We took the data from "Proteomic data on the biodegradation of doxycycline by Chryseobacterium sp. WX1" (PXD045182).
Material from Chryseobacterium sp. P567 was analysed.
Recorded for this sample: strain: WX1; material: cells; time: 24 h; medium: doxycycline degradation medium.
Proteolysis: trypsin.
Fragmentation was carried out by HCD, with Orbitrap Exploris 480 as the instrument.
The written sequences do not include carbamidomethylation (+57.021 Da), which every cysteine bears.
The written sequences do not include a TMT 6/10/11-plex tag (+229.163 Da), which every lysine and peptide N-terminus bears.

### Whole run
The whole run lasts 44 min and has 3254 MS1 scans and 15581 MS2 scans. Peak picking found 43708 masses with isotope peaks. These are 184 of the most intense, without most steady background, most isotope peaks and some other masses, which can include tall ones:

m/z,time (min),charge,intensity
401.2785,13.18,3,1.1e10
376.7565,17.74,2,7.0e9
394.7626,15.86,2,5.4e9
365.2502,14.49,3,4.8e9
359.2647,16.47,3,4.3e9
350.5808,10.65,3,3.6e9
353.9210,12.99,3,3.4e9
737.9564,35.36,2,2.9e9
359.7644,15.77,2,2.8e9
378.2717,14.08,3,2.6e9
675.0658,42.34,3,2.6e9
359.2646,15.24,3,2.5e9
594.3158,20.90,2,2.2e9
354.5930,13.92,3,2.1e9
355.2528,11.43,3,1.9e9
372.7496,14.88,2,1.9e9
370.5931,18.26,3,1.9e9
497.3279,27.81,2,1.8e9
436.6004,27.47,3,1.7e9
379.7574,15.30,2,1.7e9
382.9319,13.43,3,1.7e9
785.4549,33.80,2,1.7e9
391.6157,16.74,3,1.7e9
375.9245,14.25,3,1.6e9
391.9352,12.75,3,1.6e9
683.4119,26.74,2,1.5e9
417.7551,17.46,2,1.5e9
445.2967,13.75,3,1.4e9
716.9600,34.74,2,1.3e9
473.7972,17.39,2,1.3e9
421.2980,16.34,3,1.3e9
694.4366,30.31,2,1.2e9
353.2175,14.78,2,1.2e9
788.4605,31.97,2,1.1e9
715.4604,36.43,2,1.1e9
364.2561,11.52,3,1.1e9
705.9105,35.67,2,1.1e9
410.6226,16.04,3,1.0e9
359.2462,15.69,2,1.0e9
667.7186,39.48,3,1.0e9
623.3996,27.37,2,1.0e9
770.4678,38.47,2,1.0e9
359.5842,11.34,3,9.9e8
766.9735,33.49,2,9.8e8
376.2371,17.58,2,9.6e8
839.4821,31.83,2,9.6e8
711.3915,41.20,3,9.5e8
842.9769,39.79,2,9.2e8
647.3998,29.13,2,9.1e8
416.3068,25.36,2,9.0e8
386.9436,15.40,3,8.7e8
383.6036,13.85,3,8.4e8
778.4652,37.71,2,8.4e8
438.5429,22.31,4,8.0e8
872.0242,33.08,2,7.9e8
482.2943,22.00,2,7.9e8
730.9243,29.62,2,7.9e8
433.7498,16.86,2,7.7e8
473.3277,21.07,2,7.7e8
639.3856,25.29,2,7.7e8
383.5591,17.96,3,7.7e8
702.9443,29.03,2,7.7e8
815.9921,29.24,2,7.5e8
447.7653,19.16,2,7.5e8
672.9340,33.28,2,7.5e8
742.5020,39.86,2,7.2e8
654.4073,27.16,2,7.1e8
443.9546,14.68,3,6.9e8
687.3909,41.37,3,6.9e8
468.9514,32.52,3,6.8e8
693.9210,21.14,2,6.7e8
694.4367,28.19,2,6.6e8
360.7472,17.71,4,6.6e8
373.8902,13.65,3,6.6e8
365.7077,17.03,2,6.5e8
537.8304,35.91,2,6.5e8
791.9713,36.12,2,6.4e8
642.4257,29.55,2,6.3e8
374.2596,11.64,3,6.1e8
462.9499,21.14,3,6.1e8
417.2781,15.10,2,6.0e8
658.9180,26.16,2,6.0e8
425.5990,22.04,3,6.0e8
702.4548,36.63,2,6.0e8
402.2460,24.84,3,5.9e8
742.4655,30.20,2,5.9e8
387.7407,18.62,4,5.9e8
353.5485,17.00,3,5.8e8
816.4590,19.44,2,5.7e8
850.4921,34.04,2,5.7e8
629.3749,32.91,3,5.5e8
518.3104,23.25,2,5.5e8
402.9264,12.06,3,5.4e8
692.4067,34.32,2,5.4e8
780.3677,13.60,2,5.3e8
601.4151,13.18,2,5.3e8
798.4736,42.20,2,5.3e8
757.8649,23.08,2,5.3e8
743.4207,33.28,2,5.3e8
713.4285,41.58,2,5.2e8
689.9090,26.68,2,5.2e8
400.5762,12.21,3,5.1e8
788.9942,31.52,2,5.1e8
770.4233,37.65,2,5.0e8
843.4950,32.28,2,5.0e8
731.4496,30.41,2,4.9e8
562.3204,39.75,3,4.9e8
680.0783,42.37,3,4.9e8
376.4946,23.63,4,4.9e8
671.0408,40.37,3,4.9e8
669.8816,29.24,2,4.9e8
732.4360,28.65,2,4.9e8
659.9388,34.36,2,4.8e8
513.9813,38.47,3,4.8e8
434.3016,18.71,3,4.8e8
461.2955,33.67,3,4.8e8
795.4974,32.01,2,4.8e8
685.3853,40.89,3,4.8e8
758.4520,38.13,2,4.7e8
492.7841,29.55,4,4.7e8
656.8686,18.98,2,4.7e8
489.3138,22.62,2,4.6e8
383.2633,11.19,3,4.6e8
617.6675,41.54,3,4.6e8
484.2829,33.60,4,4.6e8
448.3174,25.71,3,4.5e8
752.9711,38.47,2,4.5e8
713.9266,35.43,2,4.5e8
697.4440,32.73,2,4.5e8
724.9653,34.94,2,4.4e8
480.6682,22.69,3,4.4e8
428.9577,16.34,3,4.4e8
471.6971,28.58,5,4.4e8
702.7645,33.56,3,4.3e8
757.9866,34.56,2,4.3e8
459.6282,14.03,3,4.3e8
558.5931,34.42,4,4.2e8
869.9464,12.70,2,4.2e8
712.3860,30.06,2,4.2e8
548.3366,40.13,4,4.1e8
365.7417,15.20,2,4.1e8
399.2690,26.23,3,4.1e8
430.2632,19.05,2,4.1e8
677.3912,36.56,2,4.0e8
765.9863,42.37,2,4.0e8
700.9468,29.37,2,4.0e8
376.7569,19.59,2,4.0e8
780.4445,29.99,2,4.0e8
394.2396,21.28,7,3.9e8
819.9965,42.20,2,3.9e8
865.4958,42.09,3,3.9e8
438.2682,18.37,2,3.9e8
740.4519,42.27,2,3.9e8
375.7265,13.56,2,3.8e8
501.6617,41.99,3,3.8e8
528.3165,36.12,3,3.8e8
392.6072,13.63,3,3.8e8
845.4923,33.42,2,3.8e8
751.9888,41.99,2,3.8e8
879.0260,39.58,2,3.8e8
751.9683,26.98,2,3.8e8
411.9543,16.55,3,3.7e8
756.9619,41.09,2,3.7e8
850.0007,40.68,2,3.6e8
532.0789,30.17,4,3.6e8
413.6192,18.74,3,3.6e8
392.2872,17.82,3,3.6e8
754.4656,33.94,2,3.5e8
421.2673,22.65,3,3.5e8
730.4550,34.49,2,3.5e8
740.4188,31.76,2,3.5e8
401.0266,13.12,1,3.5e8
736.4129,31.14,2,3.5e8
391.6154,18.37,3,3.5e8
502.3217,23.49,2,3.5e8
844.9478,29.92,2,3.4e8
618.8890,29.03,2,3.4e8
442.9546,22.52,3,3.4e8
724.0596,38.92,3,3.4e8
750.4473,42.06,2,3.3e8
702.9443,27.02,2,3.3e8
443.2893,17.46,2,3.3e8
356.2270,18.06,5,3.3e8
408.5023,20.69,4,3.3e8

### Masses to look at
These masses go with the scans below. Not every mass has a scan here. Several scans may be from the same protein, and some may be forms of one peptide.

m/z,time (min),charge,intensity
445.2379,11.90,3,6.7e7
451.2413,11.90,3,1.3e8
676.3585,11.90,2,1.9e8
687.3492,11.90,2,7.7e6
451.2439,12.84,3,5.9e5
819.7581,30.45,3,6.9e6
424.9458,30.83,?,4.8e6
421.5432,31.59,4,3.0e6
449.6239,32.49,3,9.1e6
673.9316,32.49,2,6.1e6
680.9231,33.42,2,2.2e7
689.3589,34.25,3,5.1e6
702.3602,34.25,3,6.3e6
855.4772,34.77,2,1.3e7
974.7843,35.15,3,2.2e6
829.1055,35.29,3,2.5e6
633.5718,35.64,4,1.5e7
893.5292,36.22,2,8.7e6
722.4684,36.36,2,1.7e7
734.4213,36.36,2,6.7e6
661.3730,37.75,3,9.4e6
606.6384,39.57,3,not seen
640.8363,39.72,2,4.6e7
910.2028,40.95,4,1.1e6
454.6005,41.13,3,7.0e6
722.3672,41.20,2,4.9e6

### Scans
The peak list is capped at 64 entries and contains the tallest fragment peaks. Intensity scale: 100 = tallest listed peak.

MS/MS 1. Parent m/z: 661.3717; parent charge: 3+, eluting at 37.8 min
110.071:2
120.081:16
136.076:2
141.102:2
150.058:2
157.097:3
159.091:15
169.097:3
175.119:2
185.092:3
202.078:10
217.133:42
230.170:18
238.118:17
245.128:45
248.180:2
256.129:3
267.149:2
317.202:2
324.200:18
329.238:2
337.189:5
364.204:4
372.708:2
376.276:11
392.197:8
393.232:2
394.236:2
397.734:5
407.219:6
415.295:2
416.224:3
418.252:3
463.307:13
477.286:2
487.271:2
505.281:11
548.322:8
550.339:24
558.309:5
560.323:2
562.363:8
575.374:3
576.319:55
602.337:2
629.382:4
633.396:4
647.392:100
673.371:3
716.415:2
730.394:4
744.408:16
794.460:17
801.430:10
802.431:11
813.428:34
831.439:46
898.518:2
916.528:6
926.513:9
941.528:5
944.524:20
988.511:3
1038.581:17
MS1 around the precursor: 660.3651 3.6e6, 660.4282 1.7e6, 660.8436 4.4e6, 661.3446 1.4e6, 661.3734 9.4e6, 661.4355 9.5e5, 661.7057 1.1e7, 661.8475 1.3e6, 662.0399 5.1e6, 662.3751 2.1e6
Fragment annotation: 376.276 y1 | 463.307 y2 | 550.339 y3 | 647.392 y4 | 324.200 y4^2 | 794.460 y5 | 397.734 y5^2 | 941.528 y6 | 1038.581 y7 | 317.202 b1 | 418.252 b2 | 505.281 b3 | 576.319 b4 | 673.371 b5 | 744.408 b6 | 831.439 b7 | 944.524 b8 | 629.382 y4-H2O | 487.271 b3-H2O | 558.309 b4-H2O | 813.428 b7-H2O | 926.513 b8-H2O | 477.286 a3 | 548.322 a4 | 716.415 a6 | 916.528 a8 | 141.102 int(AP-CO) | 157.097 int(PS-CO) | 169.097 int(AP) | 185.092 int(PS) | 217.133 int(PF-CO) | 238.118 int(SAP-H2O) | 245.128 int(PF) | 256.129 int(SAP) | 392.197 int(PFF) | 120.081 imm(F) | 230.170 intact tag
Possible identities: {"STSAPASIPFFPSSK": "99%"}
Protein: Uncharacterized protein (EU348_10450, A0A411DMN3, Chryseobacterium indologenes)

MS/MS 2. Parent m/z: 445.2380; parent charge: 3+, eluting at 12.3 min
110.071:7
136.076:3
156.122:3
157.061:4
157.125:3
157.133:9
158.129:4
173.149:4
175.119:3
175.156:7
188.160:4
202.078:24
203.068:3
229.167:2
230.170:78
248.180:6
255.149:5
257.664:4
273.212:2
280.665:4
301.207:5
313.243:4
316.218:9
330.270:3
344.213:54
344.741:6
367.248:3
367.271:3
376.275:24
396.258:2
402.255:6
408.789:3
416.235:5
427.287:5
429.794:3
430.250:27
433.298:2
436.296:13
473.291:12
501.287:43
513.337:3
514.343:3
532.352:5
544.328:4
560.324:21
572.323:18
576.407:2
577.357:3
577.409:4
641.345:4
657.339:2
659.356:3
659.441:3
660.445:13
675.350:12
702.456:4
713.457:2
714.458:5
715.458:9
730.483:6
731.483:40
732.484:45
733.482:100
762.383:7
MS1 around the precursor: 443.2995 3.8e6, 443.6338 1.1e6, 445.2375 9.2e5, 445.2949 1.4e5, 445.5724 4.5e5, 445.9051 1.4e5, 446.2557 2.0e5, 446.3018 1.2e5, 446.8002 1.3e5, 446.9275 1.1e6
Fragment annotation: 376.275 y1 | 560.324 y3 | 280.665 y3^2 | 675.350 y4 | 762.383 y5 | 301.207 b1 | 430.250 b2 | 501.287 b3 | 572.323 b4 | 659.356 b5 | 427.287 y2-H2O | 657.339 y4-H2O | 641.345 b5-H2O | 273.212 a1 | 402.255 a2 | 473.291 a3 | 544.328 a4 | 230.170 intact tag
Possible identities: {"AEAASDDS(-h2o)K": "85%"}
Protein: Biotin carboxyl carrier protein of acetyl-CoA carboxylase (AOB46_19310, A0A0N0ZSQ7, Chryseobacterium indologenes)

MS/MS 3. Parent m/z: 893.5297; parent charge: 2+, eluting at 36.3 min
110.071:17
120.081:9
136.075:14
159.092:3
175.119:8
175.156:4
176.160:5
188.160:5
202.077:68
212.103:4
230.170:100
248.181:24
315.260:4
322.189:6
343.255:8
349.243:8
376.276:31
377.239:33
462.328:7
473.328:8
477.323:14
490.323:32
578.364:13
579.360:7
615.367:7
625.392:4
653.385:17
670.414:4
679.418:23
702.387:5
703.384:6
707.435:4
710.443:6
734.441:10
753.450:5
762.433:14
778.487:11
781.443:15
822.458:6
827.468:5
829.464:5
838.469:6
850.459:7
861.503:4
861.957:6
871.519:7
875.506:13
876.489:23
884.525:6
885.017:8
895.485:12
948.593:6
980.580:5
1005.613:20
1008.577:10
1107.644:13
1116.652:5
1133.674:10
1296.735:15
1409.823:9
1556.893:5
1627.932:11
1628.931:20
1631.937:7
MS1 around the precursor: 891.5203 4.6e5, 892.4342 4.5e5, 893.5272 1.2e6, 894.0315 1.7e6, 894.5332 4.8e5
Fragment annotation: 376.276 y1 | 477.323 y2 | 679.418 y4 | 778.487 y5 | 948.593 y7 | 1005.613 y8 | 1133.674 y9 | 1296.735 y10 | 1409.823 y11 | 377.239 b1 | 490.323 b2 | 653.385 b3 | 781.443 b4 | 838.469 b5 | 895.485 b6 | 1008.577 b7 | 1107.644 b8 | 1116.652 y9-NH3 | 349.243 a1 | 462.328 a2 | 625.392 a3 | 753.450 a4 | 980.580 a7 | 884.525 precursor-H2O^2 | 885.017 precursor-NH3^2 | 120.081 imm(F) | 136.075 imm(Y) | 230.170 intact tag
Possible identities: {"FLYQGGLVTTTK": "99%"}
Protein: Trehalase (EU348_06020, A0A411DK96, Chryseobacterium indologenes)

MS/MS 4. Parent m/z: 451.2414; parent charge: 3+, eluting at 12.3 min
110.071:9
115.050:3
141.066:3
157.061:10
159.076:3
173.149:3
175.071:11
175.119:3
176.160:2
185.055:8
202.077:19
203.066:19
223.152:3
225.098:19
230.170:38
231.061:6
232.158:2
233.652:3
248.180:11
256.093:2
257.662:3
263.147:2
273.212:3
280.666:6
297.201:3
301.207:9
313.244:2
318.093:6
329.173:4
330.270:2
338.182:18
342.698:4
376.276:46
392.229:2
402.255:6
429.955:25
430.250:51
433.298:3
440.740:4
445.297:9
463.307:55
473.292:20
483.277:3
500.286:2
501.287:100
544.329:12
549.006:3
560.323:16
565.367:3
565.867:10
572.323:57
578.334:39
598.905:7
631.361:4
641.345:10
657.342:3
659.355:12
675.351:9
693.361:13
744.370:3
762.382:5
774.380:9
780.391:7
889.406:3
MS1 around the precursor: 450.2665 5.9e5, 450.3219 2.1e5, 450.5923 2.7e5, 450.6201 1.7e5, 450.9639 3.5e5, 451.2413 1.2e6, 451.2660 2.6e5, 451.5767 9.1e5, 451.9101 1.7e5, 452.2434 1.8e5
Compared with scan 2, this peptide measures about 18.01 Da heavier. Recurring here: scan 2's b1, b2, b3, b4, b5 and y1. Moved by the same mass: scan 2's y3 to 578.334, y4 to 693.361, y5 to 780.391.
Fragment annotation: 376.276 y1 | 463.307 y2 | 232.158 y2^2 | 578.334 y3 | 693.361 y4 | 780.391 y5 | 301.207 b1 | 430.250 b2 | 501.287 b3 | 572.323 b4 | 659.355 b5 | 774.380 b6 | 889.406 b7 | 445.297 y2-H2O | 223.152 y2-H2O^2 | 560.323 y3-H2O | 280.666 y3-H2O^2 | 675.351 y4-H2O | 338.182 y4-H2O^2 | 762.382 y5-H2O | 483.277 b3-H2O | 641.345 b5-H2O | 273.212 a1 | 402.255 a2 | 473.292 a3 | 544.329 a4 | 631.361 a5 | 141.066 int(AS-H2O) | 159.076 int(AS) | 175.071 int(SD-CO) | 185.055 int(SD-H2O) | 203.066 int(SD) | 231.061 int(DD) | 318.093 int(SDD) | 230.170 intact tag
Possible identities: {"AEAASDDSK": "99%"}
Protein: Biotin carboxyl carrier protein of acetyl-CoA carboxylase (AOB46_19310, A0A0N0ZSQ7, Chryseobacterium indologenes)

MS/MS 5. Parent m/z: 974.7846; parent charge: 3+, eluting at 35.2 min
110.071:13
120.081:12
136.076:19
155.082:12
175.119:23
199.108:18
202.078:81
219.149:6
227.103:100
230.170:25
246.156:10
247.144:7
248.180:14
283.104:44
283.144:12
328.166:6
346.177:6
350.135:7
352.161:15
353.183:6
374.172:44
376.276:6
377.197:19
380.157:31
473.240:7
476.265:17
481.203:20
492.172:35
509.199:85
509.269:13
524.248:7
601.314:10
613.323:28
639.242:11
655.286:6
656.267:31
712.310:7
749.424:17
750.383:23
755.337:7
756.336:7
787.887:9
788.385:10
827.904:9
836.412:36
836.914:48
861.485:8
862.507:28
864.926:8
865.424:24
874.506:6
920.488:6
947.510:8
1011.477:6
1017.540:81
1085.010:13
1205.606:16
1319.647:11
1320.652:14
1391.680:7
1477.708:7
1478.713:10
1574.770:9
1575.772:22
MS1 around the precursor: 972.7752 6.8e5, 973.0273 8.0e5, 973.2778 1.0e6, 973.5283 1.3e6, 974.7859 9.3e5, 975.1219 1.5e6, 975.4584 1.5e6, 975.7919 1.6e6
Fragment annotation: nothing assigned
Possible identities: no peptide assigned

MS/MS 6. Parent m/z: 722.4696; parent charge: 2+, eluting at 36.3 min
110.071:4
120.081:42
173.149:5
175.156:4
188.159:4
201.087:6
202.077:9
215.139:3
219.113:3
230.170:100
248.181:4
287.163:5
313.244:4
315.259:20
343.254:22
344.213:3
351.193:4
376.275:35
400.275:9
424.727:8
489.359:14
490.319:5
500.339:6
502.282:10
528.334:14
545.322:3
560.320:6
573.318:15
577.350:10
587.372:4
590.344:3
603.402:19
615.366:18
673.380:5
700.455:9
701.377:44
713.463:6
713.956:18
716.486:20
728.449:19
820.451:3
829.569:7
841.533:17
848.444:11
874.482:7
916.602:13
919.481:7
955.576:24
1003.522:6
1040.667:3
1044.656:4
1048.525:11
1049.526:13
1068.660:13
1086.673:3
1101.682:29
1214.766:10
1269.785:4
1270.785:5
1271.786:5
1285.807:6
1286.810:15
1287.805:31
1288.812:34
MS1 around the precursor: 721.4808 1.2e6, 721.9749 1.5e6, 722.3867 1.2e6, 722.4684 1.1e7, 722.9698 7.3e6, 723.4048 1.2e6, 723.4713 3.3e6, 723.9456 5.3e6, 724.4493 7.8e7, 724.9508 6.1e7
Fragment annotation: 376.275 y1 | 489.359 y2 | 603.402 y3 | 716.486 y4 | 829.569 y5 | 916.602 y6 | 1044.656 y7 | 1101.682 y8 | 343.254 b1 | 400.275 b2 | 528.334 b3 | 615.366 b4 | 728.449 b5 | 841.533 b6 | 955.576 b7 | 1068.660 b8 | 315.259 a1 | 500.339 a3 | 587.372 a4 | 700.455 a5 | 1040.667 a8 | 713.463 precursor-H2O^2 | 713.956 precursor-NH3^2 | 230.170 intact tag
Possible identities: {"IGQSILNIK": "99%"}
Protein: Cation-translocating P-type ATPase (EU348_21870, A0A411DTP3, Chryseobacterium indologenes)

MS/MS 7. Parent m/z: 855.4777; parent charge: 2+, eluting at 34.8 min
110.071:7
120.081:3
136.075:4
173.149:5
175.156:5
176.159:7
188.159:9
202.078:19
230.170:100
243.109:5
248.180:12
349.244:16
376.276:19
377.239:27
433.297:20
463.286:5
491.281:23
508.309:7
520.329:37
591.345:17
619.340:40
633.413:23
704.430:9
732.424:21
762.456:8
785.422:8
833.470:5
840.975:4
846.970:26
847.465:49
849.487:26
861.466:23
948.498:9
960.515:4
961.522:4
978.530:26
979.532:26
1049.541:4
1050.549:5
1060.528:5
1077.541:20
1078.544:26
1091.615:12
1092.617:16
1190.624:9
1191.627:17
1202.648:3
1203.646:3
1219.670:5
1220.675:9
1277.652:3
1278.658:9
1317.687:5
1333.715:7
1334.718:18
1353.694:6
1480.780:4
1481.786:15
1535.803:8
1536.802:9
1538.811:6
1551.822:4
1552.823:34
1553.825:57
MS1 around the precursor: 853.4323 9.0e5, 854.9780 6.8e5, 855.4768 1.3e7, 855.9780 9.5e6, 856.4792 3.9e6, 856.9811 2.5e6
Fragment annotation: 376.276 y1 | 433.297 y2 | 520.329 y3 | 633.413 y4 | 762.456 y5 | 849.487 y6 | 978.530 y7 | 1091.615 y8 | 1219.670 y9 | 1333.715 y10 | 377.239 b1 | 491.281 b2 | 619.340 b3 | 732.424 b4 | 861.466 b5 | 948.498 b6 | 1077.541 b7 | 1190.624 b8 | 1277.652 b9 | 960.515 y7-H2O | 1202.648 y9-NH3 | 349.244 a1 | 463.286 a2 | 591.345 a3 | 704.430 a4 | 833.470 a5 | 1049.541 a7 | 846.970 precursor-NH3^2 | 243.109 int(NQ) | 120.081 imm(F) | 230.170 intact tag | 847.465 precursor-NH3^2 M+1 | 961.522 y7-H2O M+1 | 979.532 y7 M+1 | 1050.549 a7 M+1 | 1078.544 b7 M+1 | 1092.617 y8 M+1 | 1203.646 y9-NH3 M+1
Possible identities: {"FNQIESEISGK": "99%"}
Protein: Biotin carboxyl carrier protein of acetyl-CoA carboxylase (AOB46_19310, A0A0N0ZSQ7, Chryseobacterium indologenes)

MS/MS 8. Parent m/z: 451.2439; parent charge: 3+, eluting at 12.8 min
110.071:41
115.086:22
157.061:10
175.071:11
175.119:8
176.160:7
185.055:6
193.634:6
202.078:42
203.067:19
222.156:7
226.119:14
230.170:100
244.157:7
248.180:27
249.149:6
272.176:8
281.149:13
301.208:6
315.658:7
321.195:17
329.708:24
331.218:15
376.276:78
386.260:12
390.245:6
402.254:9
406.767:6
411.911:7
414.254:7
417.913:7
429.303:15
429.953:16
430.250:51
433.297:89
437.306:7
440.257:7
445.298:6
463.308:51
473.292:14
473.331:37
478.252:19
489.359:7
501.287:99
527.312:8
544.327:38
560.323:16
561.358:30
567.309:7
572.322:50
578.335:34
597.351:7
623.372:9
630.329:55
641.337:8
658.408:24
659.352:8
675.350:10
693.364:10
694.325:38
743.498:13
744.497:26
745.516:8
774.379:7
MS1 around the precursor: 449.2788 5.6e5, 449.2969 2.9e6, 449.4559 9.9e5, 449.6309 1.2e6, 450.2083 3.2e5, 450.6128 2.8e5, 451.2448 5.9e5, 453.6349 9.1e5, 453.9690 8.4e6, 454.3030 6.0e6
Same precursor as scan 4. Recurring here: that scan's b3, b4, b5, b6, y1, y2, y3 and y4.
Fragment annotation: 376.276 y1 | 463.308 y2 | 578.335 y3 | 693.364 y4 | 301.208 b1 | 430.250 b2 | 501.287 b3 | 572.322 b4 | 659.352 b5 | 774.379 b6 | 445.298 y2-H2O | 560.323 y3-H2O | 675.350 y4-H2O | 402.254 a2 | 473.292 a3 | 544.327 a4 | 230.170 intact tag
Possible identities: {"AEAASDDSK": "90%"}
Protein: Biotin carboxyl carrier protein of acetyl-CoA carboxylase (AOB46_19310, A0A0N0ZSQ7, Chryseobacterium indologenes)

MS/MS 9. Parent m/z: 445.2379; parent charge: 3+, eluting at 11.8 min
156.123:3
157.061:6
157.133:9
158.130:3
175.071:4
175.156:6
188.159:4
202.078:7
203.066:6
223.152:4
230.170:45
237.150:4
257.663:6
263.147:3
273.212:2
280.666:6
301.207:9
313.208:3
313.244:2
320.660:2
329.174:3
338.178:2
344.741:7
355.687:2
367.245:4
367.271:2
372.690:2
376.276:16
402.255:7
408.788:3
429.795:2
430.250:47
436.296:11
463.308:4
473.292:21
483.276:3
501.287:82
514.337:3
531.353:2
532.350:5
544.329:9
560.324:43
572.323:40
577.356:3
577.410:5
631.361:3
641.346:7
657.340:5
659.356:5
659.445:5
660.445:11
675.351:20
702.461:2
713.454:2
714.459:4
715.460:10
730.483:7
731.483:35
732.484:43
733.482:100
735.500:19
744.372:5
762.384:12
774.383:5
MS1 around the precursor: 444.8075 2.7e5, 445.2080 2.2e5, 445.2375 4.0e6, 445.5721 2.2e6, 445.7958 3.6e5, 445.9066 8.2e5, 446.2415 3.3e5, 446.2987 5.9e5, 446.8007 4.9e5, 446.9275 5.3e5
The same precursor as scan 2. A modification may sit on another residue here, which would move the fragments between the two sites. The peaks in common include scan 2's b3, b4, b5, y1, y3, y3^2, y4 and y5.
Fragment annotation: 376.276 y1 | 463.308 y2 | 560.324 y3 | 280.666 y3^2 | 675.351 y4 | 338.178 y4^2 | 762.384 y5 | 301.207 b1 | 430.250 b2 | 501.287 b3 | 572.323 b4 | 659.356 b5 | 774.383 b6 | 223.152 y2-H2O^2 | 657.340 y4-H2O | 329.174 y4-H2O^2 | 744.372 y5-H2O | 372.690 y5-H2O^2 | 483.276 b3-H2O | 641.346 b5-H2O | 273.212 a1 | 402.255 a2 | 473.292 a3 | 544.329 a4 | 631.361 a5 | 175.071 int(SD-CO) | 203.066 int(SD) | 230.170 intact tag
Possible identities: {"AEAASDD(-h2o)SK": "65%", "AEAASDDS(-h2o)K": "25%"}
Protein: Biotin carboxyl carrier protein of acetyl-CoA carboxylase (AOB46_19310, A0A0N0ZSQ7, Chryseobacterium indologenes)

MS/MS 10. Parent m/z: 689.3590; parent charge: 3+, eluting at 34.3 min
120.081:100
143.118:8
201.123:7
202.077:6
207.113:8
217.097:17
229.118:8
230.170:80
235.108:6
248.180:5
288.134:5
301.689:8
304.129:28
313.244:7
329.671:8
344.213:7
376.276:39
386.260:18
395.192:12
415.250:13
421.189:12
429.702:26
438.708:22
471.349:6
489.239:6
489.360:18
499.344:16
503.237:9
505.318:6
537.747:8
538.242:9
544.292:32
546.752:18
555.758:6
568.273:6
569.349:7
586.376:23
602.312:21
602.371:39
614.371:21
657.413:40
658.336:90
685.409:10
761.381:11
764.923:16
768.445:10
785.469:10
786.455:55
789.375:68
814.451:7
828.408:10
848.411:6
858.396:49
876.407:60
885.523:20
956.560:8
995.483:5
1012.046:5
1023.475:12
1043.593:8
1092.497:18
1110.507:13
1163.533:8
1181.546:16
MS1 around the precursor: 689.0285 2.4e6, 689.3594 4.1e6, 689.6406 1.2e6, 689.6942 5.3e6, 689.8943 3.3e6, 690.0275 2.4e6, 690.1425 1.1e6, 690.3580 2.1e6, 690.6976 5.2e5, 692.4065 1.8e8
Fragment annotation: 376.276 y1 | 489.360 y2 | 586.376 y3 | 657.413 y4 | 786.455 y5 | 885.523 y6 | 956.560 y7 | 1043.593 y8 | 344.213 b1 | 415.250 b2 | 544.292 b3 | 658.336 b4 | 789.375 b5 | 876.407 b6 | 1023.475 b7 | 1110.507 b8 | 1181.546 b9 | 471.349 y2-H2O | 569.349 y3-NH3 | 768.445 y5-H2O | 858.396 b6-H2O | 1092.497 b8-H2O | 1163.533 b9-H2O | 761.381 a5 | 848.411 a6 | 995.483 a7 | 201.123 int(VE-CO) | 207.113 int(SF-CO) | 217.097 int(SF-H2O) | 229.118 int(VE) | 235.108 int(SF) | 120.081 imm(F) | 230.170 intact tag
Possible identities: {"NAENMSFSAVEAN(-nh3)IK": "75%"}
Protein: Dihydrolipoyllysine-residue succinyltransferase component of 2-oxoglutarate dehydrogenase complex (odhB, A0A411DL09, Chryseobacterium indologenes), if the peptide is right

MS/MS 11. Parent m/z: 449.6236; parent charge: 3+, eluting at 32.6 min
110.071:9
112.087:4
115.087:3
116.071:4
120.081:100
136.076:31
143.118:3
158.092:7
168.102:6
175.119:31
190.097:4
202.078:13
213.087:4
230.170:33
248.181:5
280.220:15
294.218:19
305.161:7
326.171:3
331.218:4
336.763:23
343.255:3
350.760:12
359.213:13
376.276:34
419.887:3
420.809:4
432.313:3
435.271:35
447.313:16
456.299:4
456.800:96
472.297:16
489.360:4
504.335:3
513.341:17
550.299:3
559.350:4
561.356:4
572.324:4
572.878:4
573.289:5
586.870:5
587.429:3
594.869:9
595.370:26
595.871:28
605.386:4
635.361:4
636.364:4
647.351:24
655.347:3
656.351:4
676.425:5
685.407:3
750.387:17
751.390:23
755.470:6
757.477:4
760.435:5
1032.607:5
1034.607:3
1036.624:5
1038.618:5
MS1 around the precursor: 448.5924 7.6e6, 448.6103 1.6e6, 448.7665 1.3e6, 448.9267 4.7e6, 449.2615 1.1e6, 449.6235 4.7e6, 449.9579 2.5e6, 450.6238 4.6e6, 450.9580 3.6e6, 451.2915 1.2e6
Fragment annotation: 175.119 y1 | 435.271 y3 | 550.299 y4 | 647.351 y5 | 760.435 y6 | 587.429 b1 | 294.218 b1^2 | 350.760 b2^2 | 456.800 b4^2 | 513.341 b5^2 | 586.870 b6^2 | 158.092 y1-NH3 | 305.161 y2-NH3 | 504.335 b5-H2O^2 | 213.087 int(PD) | 326.171 int(IPD) | 112.087 imm(R-NH3) | 120.081 imm(F) | 230.170 intact tag
Possible identities: {"KIPDIFR": "99%"}
Protein: DUF1232 domain-containing protein (EU348_06575, A0A411DKH3, Chryseobacterium indologenes)

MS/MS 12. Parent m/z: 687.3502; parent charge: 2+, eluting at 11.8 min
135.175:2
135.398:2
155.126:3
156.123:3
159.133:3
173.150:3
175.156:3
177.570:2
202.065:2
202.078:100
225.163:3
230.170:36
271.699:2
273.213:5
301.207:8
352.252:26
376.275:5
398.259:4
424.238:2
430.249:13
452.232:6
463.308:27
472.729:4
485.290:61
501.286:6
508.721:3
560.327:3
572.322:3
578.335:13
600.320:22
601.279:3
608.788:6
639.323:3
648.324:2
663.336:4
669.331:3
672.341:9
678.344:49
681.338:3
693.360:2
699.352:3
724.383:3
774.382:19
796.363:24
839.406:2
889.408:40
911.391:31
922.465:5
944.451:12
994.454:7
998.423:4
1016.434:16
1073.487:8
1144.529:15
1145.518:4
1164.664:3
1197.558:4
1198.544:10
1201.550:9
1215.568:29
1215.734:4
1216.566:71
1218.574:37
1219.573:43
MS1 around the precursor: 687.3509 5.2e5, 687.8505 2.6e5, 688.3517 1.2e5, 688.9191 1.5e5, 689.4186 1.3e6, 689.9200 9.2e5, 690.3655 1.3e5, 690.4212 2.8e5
Fragment annotation: nothing assigned
Possible identities: no peptide assigned

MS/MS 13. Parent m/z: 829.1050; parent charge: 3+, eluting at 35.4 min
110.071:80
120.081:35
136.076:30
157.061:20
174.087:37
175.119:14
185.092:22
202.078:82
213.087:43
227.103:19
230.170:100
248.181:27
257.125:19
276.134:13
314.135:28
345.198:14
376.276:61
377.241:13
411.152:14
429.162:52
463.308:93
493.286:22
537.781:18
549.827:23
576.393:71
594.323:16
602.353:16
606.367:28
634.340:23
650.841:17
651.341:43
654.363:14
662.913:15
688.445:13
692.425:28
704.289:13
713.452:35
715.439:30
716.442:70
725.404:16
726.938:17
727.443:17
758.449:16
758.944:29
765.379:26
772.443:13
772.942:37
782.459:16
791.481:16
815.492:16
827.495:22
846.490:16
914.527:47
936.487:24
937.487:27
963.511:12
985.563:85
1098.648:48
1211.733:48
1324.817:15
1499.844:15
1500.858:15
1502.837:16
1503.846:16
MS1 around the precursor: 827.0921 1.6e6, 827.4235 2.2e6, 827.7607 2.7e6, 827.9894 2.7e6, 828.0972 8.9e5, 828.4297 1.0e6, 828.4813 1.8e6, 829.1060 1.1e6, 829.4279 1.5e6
Fragment annotation: nothing assigned
Possible identities: not identified

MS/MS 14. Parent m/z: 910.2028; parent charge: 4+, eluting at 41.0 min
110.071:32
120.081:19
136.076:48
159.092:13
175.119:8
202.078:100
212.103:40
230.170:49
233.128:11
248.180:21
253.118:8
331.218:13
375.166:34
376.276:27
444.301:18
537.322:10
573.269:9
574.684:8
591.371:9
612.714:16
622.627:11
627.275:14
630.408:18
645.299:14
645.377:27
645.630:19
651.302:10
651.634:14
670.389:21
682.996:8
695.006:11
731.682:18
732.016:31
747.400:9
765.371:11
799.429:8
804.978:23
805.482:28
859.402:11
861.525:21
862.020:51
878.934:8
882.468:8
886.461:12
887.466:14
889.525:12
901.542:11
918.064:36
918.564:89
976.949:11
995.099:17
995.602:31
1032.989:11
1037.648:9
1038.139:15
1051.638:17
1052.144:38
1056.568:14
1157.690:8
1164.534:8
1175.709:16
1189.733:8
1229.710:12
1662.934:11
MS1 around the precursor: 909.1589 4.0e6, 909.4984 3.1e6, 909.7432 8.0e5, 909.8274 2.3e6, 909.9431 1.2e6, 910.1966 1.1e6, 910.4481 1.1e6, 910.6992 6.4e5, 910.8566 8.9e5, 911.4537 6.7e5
Fragment annotation: 175.119 y1 | 670.389 y6 | 799.429 y7 | 886.461 y8 | 1056.568 y10 | 110.071 imm(H) | 120.081 imm(F) | 230.170 intact tag | 887.466 y8 M+1
Possible identities: {"AIEFNMDREEHDFSLQVMSAGLSEPLSTPR as its M+2 isotope": "35%", "AIEFN(deam)MDREEHDFSLQVMSAGLSEPLSTPR as its M+1 isotope": "25%"}
Protein: Ribosome maturation factor RimP (rimP, A0A411DR22, Chryseobacterium indologenes), if the peptide is right

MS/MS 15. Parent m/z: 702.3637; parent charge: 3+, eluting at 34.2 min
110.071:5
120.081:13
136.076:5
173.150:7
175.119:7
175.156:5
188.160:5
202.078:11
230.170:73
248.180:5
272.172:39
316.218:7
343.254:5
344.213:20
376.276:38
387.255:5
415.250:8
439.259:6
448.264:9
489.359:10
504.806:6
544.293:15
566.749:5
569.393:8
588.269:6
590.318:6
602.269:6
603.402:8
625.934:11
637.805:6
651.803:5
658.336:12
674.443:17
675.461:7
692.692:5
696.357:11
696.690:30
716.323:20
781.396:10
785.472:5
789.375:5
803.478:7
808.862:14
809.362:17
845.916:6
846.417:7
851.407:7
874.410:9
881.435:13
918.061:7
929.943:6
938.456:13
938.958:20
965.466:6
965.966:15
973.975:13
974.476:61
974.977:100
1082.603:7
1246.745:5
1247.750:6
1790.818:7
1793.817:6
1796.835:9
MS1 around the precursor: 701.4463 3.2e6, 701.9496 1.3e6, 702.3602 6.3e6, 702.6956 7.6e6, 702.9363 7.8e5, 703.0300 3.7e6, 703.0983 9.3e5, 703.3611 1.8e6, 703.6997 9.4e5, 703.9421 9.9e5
Fragment annotation: 376.276 y1 | 489.359 y2 | 603.402 y3 | 674.443 y4 | 1082.603 y8 | 781.396 y12^2 | 845.916 y13^2 | 881.435 y14^2 | 344.213 b1 | 415.250 b2 | 544.293 b3 | 658.336 b4 | 789.375 b5 | 316.218 a1 | 387.255 a2 | 696.357 precursor-H2O^3 | 696.690 precursor-NH3^3 | 120.081 imm(F) | 230.170 intact tag | 846.417 y13^2 M+1
Possible identities: {"NAENMSFSAVEANIK plus a sodium ion in place of a proton (+21.982 Da), site not determined": "90%"}
Protein: Dihydrolipoyllysine-residue succinyltransferase component of 2-oxoglutarate dehydrogenase complex (odhB, A0A411DL09, Chryseobacterium indologenes)

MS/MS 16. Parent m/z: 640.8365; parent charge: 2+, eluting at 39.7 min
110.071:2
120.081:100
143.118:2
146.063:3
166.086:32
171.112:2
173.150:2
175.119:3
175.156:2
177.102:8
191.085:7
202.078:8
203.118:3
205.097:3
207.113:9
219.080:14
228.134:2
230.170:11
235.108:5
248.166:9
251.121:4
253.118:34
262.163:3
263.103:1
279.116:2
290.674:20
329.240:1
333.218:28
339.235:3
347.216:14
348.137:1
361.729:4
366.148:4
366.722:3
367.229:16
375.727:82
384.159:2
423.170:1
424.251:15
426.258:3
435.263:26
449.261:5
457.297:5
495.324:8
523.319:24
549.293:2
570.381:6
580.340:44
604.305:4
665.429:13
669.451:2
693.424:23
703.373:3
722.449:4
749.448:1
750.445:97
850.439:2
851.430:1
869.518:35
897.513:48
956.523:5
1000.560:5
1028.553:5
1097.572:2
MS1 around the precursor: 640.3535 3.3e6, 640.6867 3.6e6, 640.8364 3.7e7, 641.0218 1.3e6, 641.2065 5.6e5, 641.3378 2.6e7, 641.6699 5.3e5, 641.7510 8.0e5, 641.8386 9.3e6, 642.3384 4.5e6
Fragment annotation: 166.086 y1 | 253.118 y2 | 384.159 y3 | 367.229 b1 | 424.251 b2 | 523.319 b3 | 580.340 b4 | 693.424 b5 | 347.216 b5^2 | 750.445 b6 | 375.727 b6^2 | 897.513 b7 | 449.261 b7^2 | 1028.553 b8 | 235.108 y2-H2O | 366.148 y3-H2O | 366.722 b6-H2O^2 | 1097.572 b9-H2O | 549.293 b9-H2O^2 | 339.235 a1 | 495.324 a3 | 665.429 a5 | 722.449 a6 | 869.518 a7 | 1000.560 a8 | 143.118 int(GL-CO) | 171.112 int(GL) | 177.102 int(GF-CO) | 191.085 int(MS-CO) | 205.097 int(GF) | 219.080 int(MS) | 228.134 int(GLG) | 251.121 int(FM-CO) | 279.116 int(FM) | 423.170 int(GFMS) | 110.071 imm(H) | 120.081 imm(F) | 230.170 intact tag
Possible identities: {"HGVGLGFMSF": "99%"}
Protein: Dihydrolipoyllysine-residue succinyltransferase component of 2-oxoglutarate dehydrogenase complex (odhB, A0A411DL09, Chryseobacterium indologenes)

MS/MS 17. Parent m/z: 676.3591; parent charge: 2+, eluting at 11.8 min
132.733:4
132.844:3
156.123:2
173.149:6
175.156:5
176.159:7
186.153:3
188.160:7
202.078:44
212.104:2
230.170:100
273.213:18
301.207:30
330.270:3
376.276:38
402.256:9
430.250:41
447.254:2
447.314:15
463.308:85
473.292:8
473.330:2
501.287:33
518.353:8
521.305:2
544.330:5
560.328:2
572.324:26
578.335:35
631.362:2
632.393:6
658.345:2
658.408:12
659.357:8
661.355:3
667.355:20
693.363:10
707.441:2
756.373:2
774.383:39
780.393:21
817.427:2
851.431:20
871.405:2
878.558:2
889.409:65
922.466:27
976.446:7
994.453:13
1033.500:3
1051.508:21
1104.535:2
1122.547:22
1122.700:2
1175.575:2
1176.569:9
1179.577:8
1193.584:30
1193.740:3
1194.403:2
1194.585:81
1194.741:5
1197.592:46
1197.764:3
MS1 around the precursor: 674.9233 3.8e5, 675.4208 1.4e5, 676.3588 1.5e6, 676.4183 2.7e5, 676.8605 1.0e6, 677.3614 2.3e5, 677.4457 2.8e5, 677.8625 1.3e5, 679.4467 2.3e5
Same neutral mass as scan 4, in a different charge state. Recurring here: that scan's b5, b6, b7, y1, y2, y3, y4 and y5.
Fragment annotation: 376.276 y1 | 463.308 y2 | 578.335 y3 | 693.363 y4 | 780.393 y5 | 851.431 y6 | 922.466 y7 | 1051.508 y8 | 301.207 b1 | 430.250 b2 | 501.287 b3 | 572.324 b4 | 659.357 b5 | 774.383 b6 | 889.409 b7 | 976.446 b8 | 560.328 y3-H2O | 1033.500 y8-H2O | 756.373 b6-H2O | 871.405 b7-H2O | 273.213 a1 | 402.256 a2 | 473.292 a3 | 544.330 a4 | 631.362 a5 | 667.355 precursor-H2O^2 | 230.170 intact tag
Possible identities: {"AEAASDDSK": "99%"}
Protein: Biotin carboxyl carrier protein of acetyl-CoA carboxylase (AOB46_19310, A0A0N0ZSQ7, Chryseobacterium indologenes)

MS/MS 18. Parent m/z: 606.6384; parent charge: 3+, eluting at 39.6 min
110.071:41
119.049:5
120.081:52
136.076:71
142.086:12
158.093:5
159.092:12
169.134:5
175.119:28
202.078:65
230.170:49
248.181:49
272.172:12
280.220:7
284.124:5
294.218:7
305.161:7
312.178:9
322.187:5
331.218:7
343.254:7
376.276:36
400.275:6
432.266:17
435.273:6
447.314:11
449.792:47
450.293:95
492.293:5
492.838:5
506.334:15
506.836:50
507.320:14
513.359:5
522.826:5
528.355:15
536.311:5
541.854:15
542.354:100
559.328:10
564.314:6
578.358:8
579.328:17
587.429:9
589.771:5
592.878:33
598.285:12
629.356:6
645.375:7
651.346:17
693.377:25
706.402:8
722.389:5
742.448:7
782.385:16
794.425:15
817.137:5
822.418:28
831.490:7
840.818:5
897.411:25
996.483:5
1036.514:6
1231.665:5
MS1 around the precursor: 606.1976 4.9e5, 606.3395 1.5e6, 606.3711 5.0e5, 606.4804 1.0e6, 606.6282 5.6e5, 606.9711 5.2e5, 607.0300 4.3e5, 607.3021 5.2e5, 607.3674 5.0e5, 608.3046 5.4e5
Fragment annotation: 175.119 y1 | 322.187 y2 | 435.273 y3 | 564.314 y4 | 651.346 y5 | 782.385 y6 | 897.411 y7 | 996.483 y8 | 331.218 b1 | 432.266 b2 | 579.328 b3 | 693.377 b4 | 822.418 b5 | 1036.514 b7 | 158.093 y1-NH3 | 305.161 y2-NH3 | 794.425 a5 | 120.081 imm(F) | 230.170 intact tag
Possible identities: {"TTFNEVDMSEIFR": "99%"}
Protein: Dihydrolipoyllysine-residue succinyltransferase component of 2-oxoglutarate dehydrogenase complex (odhB, A0A411DL09, Chryseobacterium indologenes)

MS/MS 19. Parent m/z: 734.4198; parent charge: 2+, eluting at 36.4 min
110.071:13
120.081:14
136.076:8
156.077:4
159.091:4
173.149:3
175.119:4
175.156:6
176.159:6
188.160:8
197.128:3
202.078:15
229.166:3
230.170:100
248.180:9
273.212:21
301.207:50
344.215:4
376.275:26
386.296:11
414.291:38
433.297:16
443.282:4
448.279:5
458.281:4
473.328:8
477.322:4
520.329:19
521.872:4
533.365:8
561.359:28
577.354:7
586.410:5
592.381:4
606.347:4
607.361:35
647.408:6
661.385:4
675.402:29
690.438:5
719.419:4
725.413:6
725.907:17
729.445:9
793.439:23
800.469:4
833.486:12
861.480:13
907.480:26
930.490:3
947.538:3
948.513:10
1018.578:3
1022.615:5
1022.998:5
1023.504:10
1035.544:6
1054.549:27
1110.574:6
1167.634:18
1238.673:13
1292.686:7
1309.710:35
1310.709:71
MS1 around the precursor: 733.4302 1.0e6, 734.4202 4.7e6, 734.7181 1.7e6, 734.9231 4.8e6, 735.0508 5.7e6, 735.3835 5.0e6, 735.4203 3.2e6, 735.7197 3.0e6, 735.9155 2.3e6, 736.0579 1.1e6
Fragment annotation: 376.275 y1 | 433.297 y2 | 520.329 y3 | 607.361 y4 | 793.439 y5 | 907.480 y6 | 1054.549 y7 | 1167.634 y8 | 301.207 b1 | 414.291 b2 | 561.359 b3 | 675.402 b4 | 861.480 b5 | 948.513 b6 | 1035.544 b7 | 273.212 a1 | 386.296 a2 | 533.365 a3 | 647.408 a4 | 833.486 a5 | 725.413 precursor-H2O^2 | 725.907 precursor-NH3^2 | 120.081 imm(F) | 159.091 imm(W) | 230.170 intact tag
Possible identities: {"ALFNWSSGK": "50%", "AIFNWSSGK": "50%"}
Protein: Diphthine--ammonia ligase (EU348_01600, A0A411DHR4, Chryseobacterium indologenes)

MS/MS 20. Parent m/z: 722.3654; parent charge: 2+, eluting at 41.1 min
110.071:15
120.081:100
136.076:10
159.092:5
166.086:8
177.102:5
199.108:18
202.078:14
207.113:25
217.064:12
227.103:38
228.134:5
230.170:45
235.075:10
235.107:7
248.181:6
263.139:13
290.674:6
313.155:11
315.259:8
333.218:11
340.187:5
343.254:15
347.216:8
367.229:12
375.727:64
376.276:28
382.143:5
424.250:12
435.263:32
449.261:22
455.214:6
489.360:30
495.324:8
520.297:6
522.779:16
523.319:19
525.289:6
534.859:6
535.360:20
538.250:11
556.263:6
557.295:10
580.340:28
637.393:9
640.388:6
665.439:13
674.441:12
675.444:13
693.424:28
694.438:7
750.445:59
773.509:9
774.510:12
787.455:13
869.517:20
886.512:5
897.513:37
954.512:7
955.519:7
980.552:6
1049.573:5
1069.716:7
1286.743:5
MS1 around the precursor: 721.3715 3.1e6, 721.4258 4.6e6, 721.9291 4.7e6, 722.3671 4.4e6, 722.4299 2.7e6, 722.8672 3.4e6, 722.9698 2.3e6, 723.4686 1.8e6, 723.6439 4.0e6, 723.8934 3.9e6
Compared with scan 16, this peptide measures about 163.06 Da heavier. Shared peaks include that scan's b4, b5, b5^2, b6, b6^2, b7, b7^2 and y1.
Fragment annotation: 166.086 y1 | 313.155 y2 | 367.229 b1 | 424.250 b2 | 523.319 b3 | 580.340 b4 | 693.424 b5 | 347.216 b5^2 | 750.445 b6 | 375.727 b6^2 | 897.513 b7 | 449.261 b7^2 | 522.779 b8^2 | 980.552 b8-CH4SO | 557.295 b9-H2O^2 | 495.324 a3 | 869.517 a7 | 207.113 int(SF-CO) | 217.064 int(M(ox)S-H2O) | 228.134 int(GLG) | 235.075 int(M(ox)S) | 235.107 int(SF) | 382.143 int(FM(ox)S) | 110.071 imm(H) | 120.081 imm(F) | 230.170 intact tag
Possible identities: {"HGVGLGFM(ox)SFF": "99%"}
Protein: Dihydrolipoyllysine-residue succinyltransferase component of 2-oxoglutarate dehydrogenase complex (odhB, A0A411DL09, Chryseobacterium indologenes)

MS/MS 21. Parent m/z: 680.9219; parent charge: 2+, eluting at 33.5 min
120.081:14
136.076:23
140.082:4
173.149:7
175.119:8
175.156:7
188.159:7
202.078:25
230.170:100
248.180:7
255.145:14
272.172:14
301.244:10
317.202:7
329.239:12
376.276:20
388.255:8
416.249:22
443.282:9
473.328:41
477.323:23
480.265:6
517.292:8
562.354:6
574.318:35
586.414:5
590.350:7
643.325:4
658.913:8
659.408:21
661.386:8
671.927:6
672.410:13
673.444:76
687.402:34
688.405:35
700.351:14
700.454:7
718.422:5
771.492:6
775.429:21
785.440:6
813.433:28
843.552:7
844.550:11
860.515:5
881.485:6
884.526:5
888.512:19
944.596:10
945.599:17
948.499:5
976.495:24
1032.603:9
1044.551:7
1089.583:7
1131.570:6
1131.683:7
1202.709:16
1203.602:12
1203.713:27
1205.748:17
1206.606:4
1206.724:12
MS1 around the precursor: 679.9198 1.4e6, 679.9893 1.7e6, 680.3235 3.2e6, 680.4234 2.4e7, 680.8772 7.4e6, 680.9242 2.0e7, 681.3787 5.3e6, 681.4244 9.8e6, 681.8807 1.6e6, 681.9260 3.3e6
Fragment annotation: 376.276 y1 | 473.328 y2 | 586.414 y3 | 700.454 y4 | 771.492 y5 | 1032.603 y7 | 329.239 b1 | 443.282 b2 | 590.350 b3 | 661.386 b4 | 775.429 b5 | 888.512 b6 | 301.244 a1 | 562.354 a3 | 860.515 a6 | 672.410 precursor-NH3^2 | 120.081 imm(F) | 230.170 intact tag
Possible identities: {"VNFANLPK": "99%"}
Protein: Metallophosphoesterase (EU348_09120, A0A411DLU3, Chryseobacterium indologenes)

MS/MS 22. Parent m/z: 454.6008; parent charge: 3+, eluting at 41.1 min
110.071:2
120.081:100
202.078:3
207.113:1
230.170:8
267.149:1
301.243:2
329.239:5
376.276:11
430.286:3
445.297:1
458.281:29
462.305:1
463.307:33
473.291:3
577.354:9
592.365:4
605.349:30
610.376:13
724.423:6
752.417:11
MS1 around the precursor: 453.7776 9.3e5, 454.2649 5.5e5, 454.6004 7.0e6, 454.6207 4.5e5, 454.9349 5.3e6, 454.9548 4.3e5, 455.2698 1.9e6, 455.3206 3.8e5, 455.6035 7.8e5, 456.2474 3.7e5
Fragment annotation: 376.276 y1 | 610.376 y3 | 458.281 b2 | 605.349 b3 | 752.417 b4 | 592.365 y3-H2O | 430.286 a2 | 577.354 a3 | 724.423 a4 | 120.081 imm(F) | 230.170 intact tag
Possible identities: {"LDFFSFK": "45%", "LDFFFSK": "20%"}
Protein: Patatin-like phospholipase family protein (QX233_10470, A0AAJ1VJW8, Chryseobacterium gambrini), if the peptide is right

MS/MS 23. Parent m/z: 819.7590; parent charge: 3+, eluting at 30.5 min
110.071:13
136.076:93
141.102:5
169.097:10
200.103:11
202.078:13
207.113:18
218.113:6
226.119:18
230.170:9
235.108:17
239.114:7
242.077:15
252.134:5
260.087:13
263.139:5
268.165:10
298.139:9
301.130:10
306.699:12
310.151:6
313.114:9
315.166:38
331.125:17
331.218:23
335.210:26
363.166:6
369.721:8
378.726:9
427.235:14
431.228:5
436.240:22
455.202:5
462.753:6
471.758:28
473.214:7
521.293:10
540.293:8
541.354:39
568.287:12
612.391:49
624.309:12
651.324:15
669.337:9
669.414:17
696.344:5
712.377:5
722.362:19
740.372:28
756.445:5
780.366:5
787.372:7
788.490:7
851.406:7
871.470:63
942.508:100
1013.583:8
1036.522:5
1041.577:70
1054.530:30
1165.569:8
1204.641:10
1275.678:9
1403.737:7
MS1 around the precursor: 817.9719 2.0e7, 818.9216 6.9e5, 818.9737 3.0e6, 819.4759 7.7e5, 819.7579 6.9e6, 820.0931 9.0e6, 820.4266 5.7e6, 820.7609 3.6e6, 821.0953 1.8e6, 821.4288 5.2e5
Fragment annotation: 218.113 y2 | 315.166 y3 | 624.309 y6 | 787.372 y7 | 1054.530 y10 | 851.406 y16^2 | 331.218 b1 | 541.354 b3 | 612.391 b4 | 669.414 b5 | 756.445 b6 | 871.470 b7 | 942.508 b8 | 1041.577 b9 | 1204.641 b10 | 1275.678 b11 | 1403.737 b12 | 200.103 y2-H2O | 298.139 y3-NH3 | 1165.569 y11-NH3 | 1013.583 a9 | 141.102 int(PA-CO) | 169.097 int(PA) | 207.113 int(YA-CO) | 226.119 int(QP) | 235.108 int(YA) | 239.114 int(HT) | 242.077 int(GSD-H2O) | 260.087 int(GSD) | 263.139 int(VY) | 268.165 int(PAV) | 301.130 int(YH) | 310.151 int(HTA) | 331.125 int(AGSD) | 363.166 int(YAQ) | 431.228 int(PAVY) | 473.214 int(YHTA) | 568.287 int(PAVYH) | 669.337 int(PAVYHT) | 110.071 imm(H) | 136.076 imm(Y) | 230.170 intact tag
Possible identities: {"TPLAGSDAVYAQPAVYHTAPQA": "99%"}
Protein: Biotin carboxyl carrier protein of acetyl-CoA carboxylase (AOB46_19310, A0A0N0ZSQ7, Chryseobacterium indologenes)

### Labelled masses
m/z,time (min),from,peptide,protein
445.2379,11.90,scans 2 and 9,AEAASDDS(-h2o)K,Biotin carboxyl carrier protein of acetyl-CoA carboxylase (A0A0N0ZSQ7)
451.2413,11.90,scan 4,AEAASDDSK,Biotin carboxyl carrier protein of acetyl-CoA carboxylase (A0A0N0ZSQ7)
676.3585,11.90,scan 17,AEAASDDSK,Biotin carboxyl carrier protein of acetyl-CoA carboxylase (A0A0N0ZSQ7)
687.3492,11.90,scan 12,no label,-
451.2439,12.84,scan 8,AEAASDDSK,Biotin carboxyl carrier protein of acetyl-CoA carboxylase (A0A0N0ZSQ7)
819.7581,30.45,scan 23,TPLAGSDAVYAQPAVYHTAPQA,Biotin carboxyl carrier protein of acetyl-CoA carboxylase (A0A0N0ZSQ7)
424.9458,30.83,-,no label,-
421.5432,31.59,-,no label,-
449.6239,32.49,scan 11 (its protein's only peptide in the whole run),KIPDIFR,DUF1232 domain-containing protein (A0A411DKH3) (rests on one peptide)
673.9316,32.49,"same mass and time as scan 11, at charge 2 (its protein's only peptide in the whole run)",KIPDIFR,DUF1232 domain-containing protein (A0A411DKH3) (rests on one peptide)
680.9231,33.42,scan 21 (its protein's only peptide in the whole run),VNFANLPK,Metallophosphoesterase (A0A411DLU3) (rests on one peptide)
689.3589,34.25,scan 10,NAENMSFSAVEAN(-nh3)IK (uncertain),"odhB, if the peptide is right"
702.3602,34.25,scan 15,"NAENMSFSAVEANIK, carrying a sodium ion in place of a proton (+21.982 Da) at an undetermined site",odhB
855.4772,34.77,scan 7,FNQIESEISGK,Biotin carboxyl carrier protein of acetyl-CoA carboxylase (A0A0N0ZSQ7)
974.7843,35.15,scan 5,no label,-
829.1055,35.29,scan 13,no label,-
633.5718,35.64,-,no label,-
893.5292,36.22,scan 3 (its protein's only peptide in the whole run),FLYQGGLVTTTK,Trehalase (A0A411DK96) (rests on one peptide)
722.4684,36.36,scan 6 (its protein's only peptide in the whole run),IGQSILNIK,Cation-translocating P-type ATPase (A0A411DTP3) (rests on one peptide)
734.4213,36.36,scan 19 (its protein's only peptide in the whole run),ALFNWSSGK (I or L uncertain),Diphthine--ammonia ligase (A0A411DHR4) (rests on one peptide)
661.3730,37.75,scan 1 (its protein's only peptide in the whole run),STSAPASIPFFPSSK,Uncharacterized protein (A0A411DMN3) (rests on one peptide)
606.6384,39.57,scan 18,TTFNEVDMSEIFR,odhB
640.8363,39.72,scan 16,HGVGLGFMSF,odhB
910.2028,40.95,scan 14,AIEFNMDREEHDFSLQVMSAGLSEPLSTPR as its M+2 isotope (only a guess),"rimP, if the peptide is right"
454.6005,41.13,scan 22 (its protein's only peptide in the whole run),LDFFSFK (only a guess),"Patatin-like phospholipase family protein (A0AAJ1VJW8), if the peptide is right (rests on one peptide)"
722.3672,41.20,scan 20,HGVGLGFM(ox)SFF,odhB

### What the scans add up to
- Scans 2, 4, 7, 8, 9, 17 and 23: 3 peptides of Biotin carboxyl carrier protein of acetyl-CoA carboxylase (AOB46_19310, A0A0N0ZSQ7, Chryseobacterium indologenes). These scans cover residues 34-55, 74-82 and 127-137 of its 161 residues.
- Scans 15, 16, 18 and 20: 4 peptides of Dihydrolipoyllysine-residue succinyltransferase component of 2-oxoglutarate dehydrogenase complex (odhB, A0A411DL09, Chryseobacterium indologenes). These scans cover residues 207-219, 232-242 and 290-304 of its 417 residues. Scan 10 may belong here too.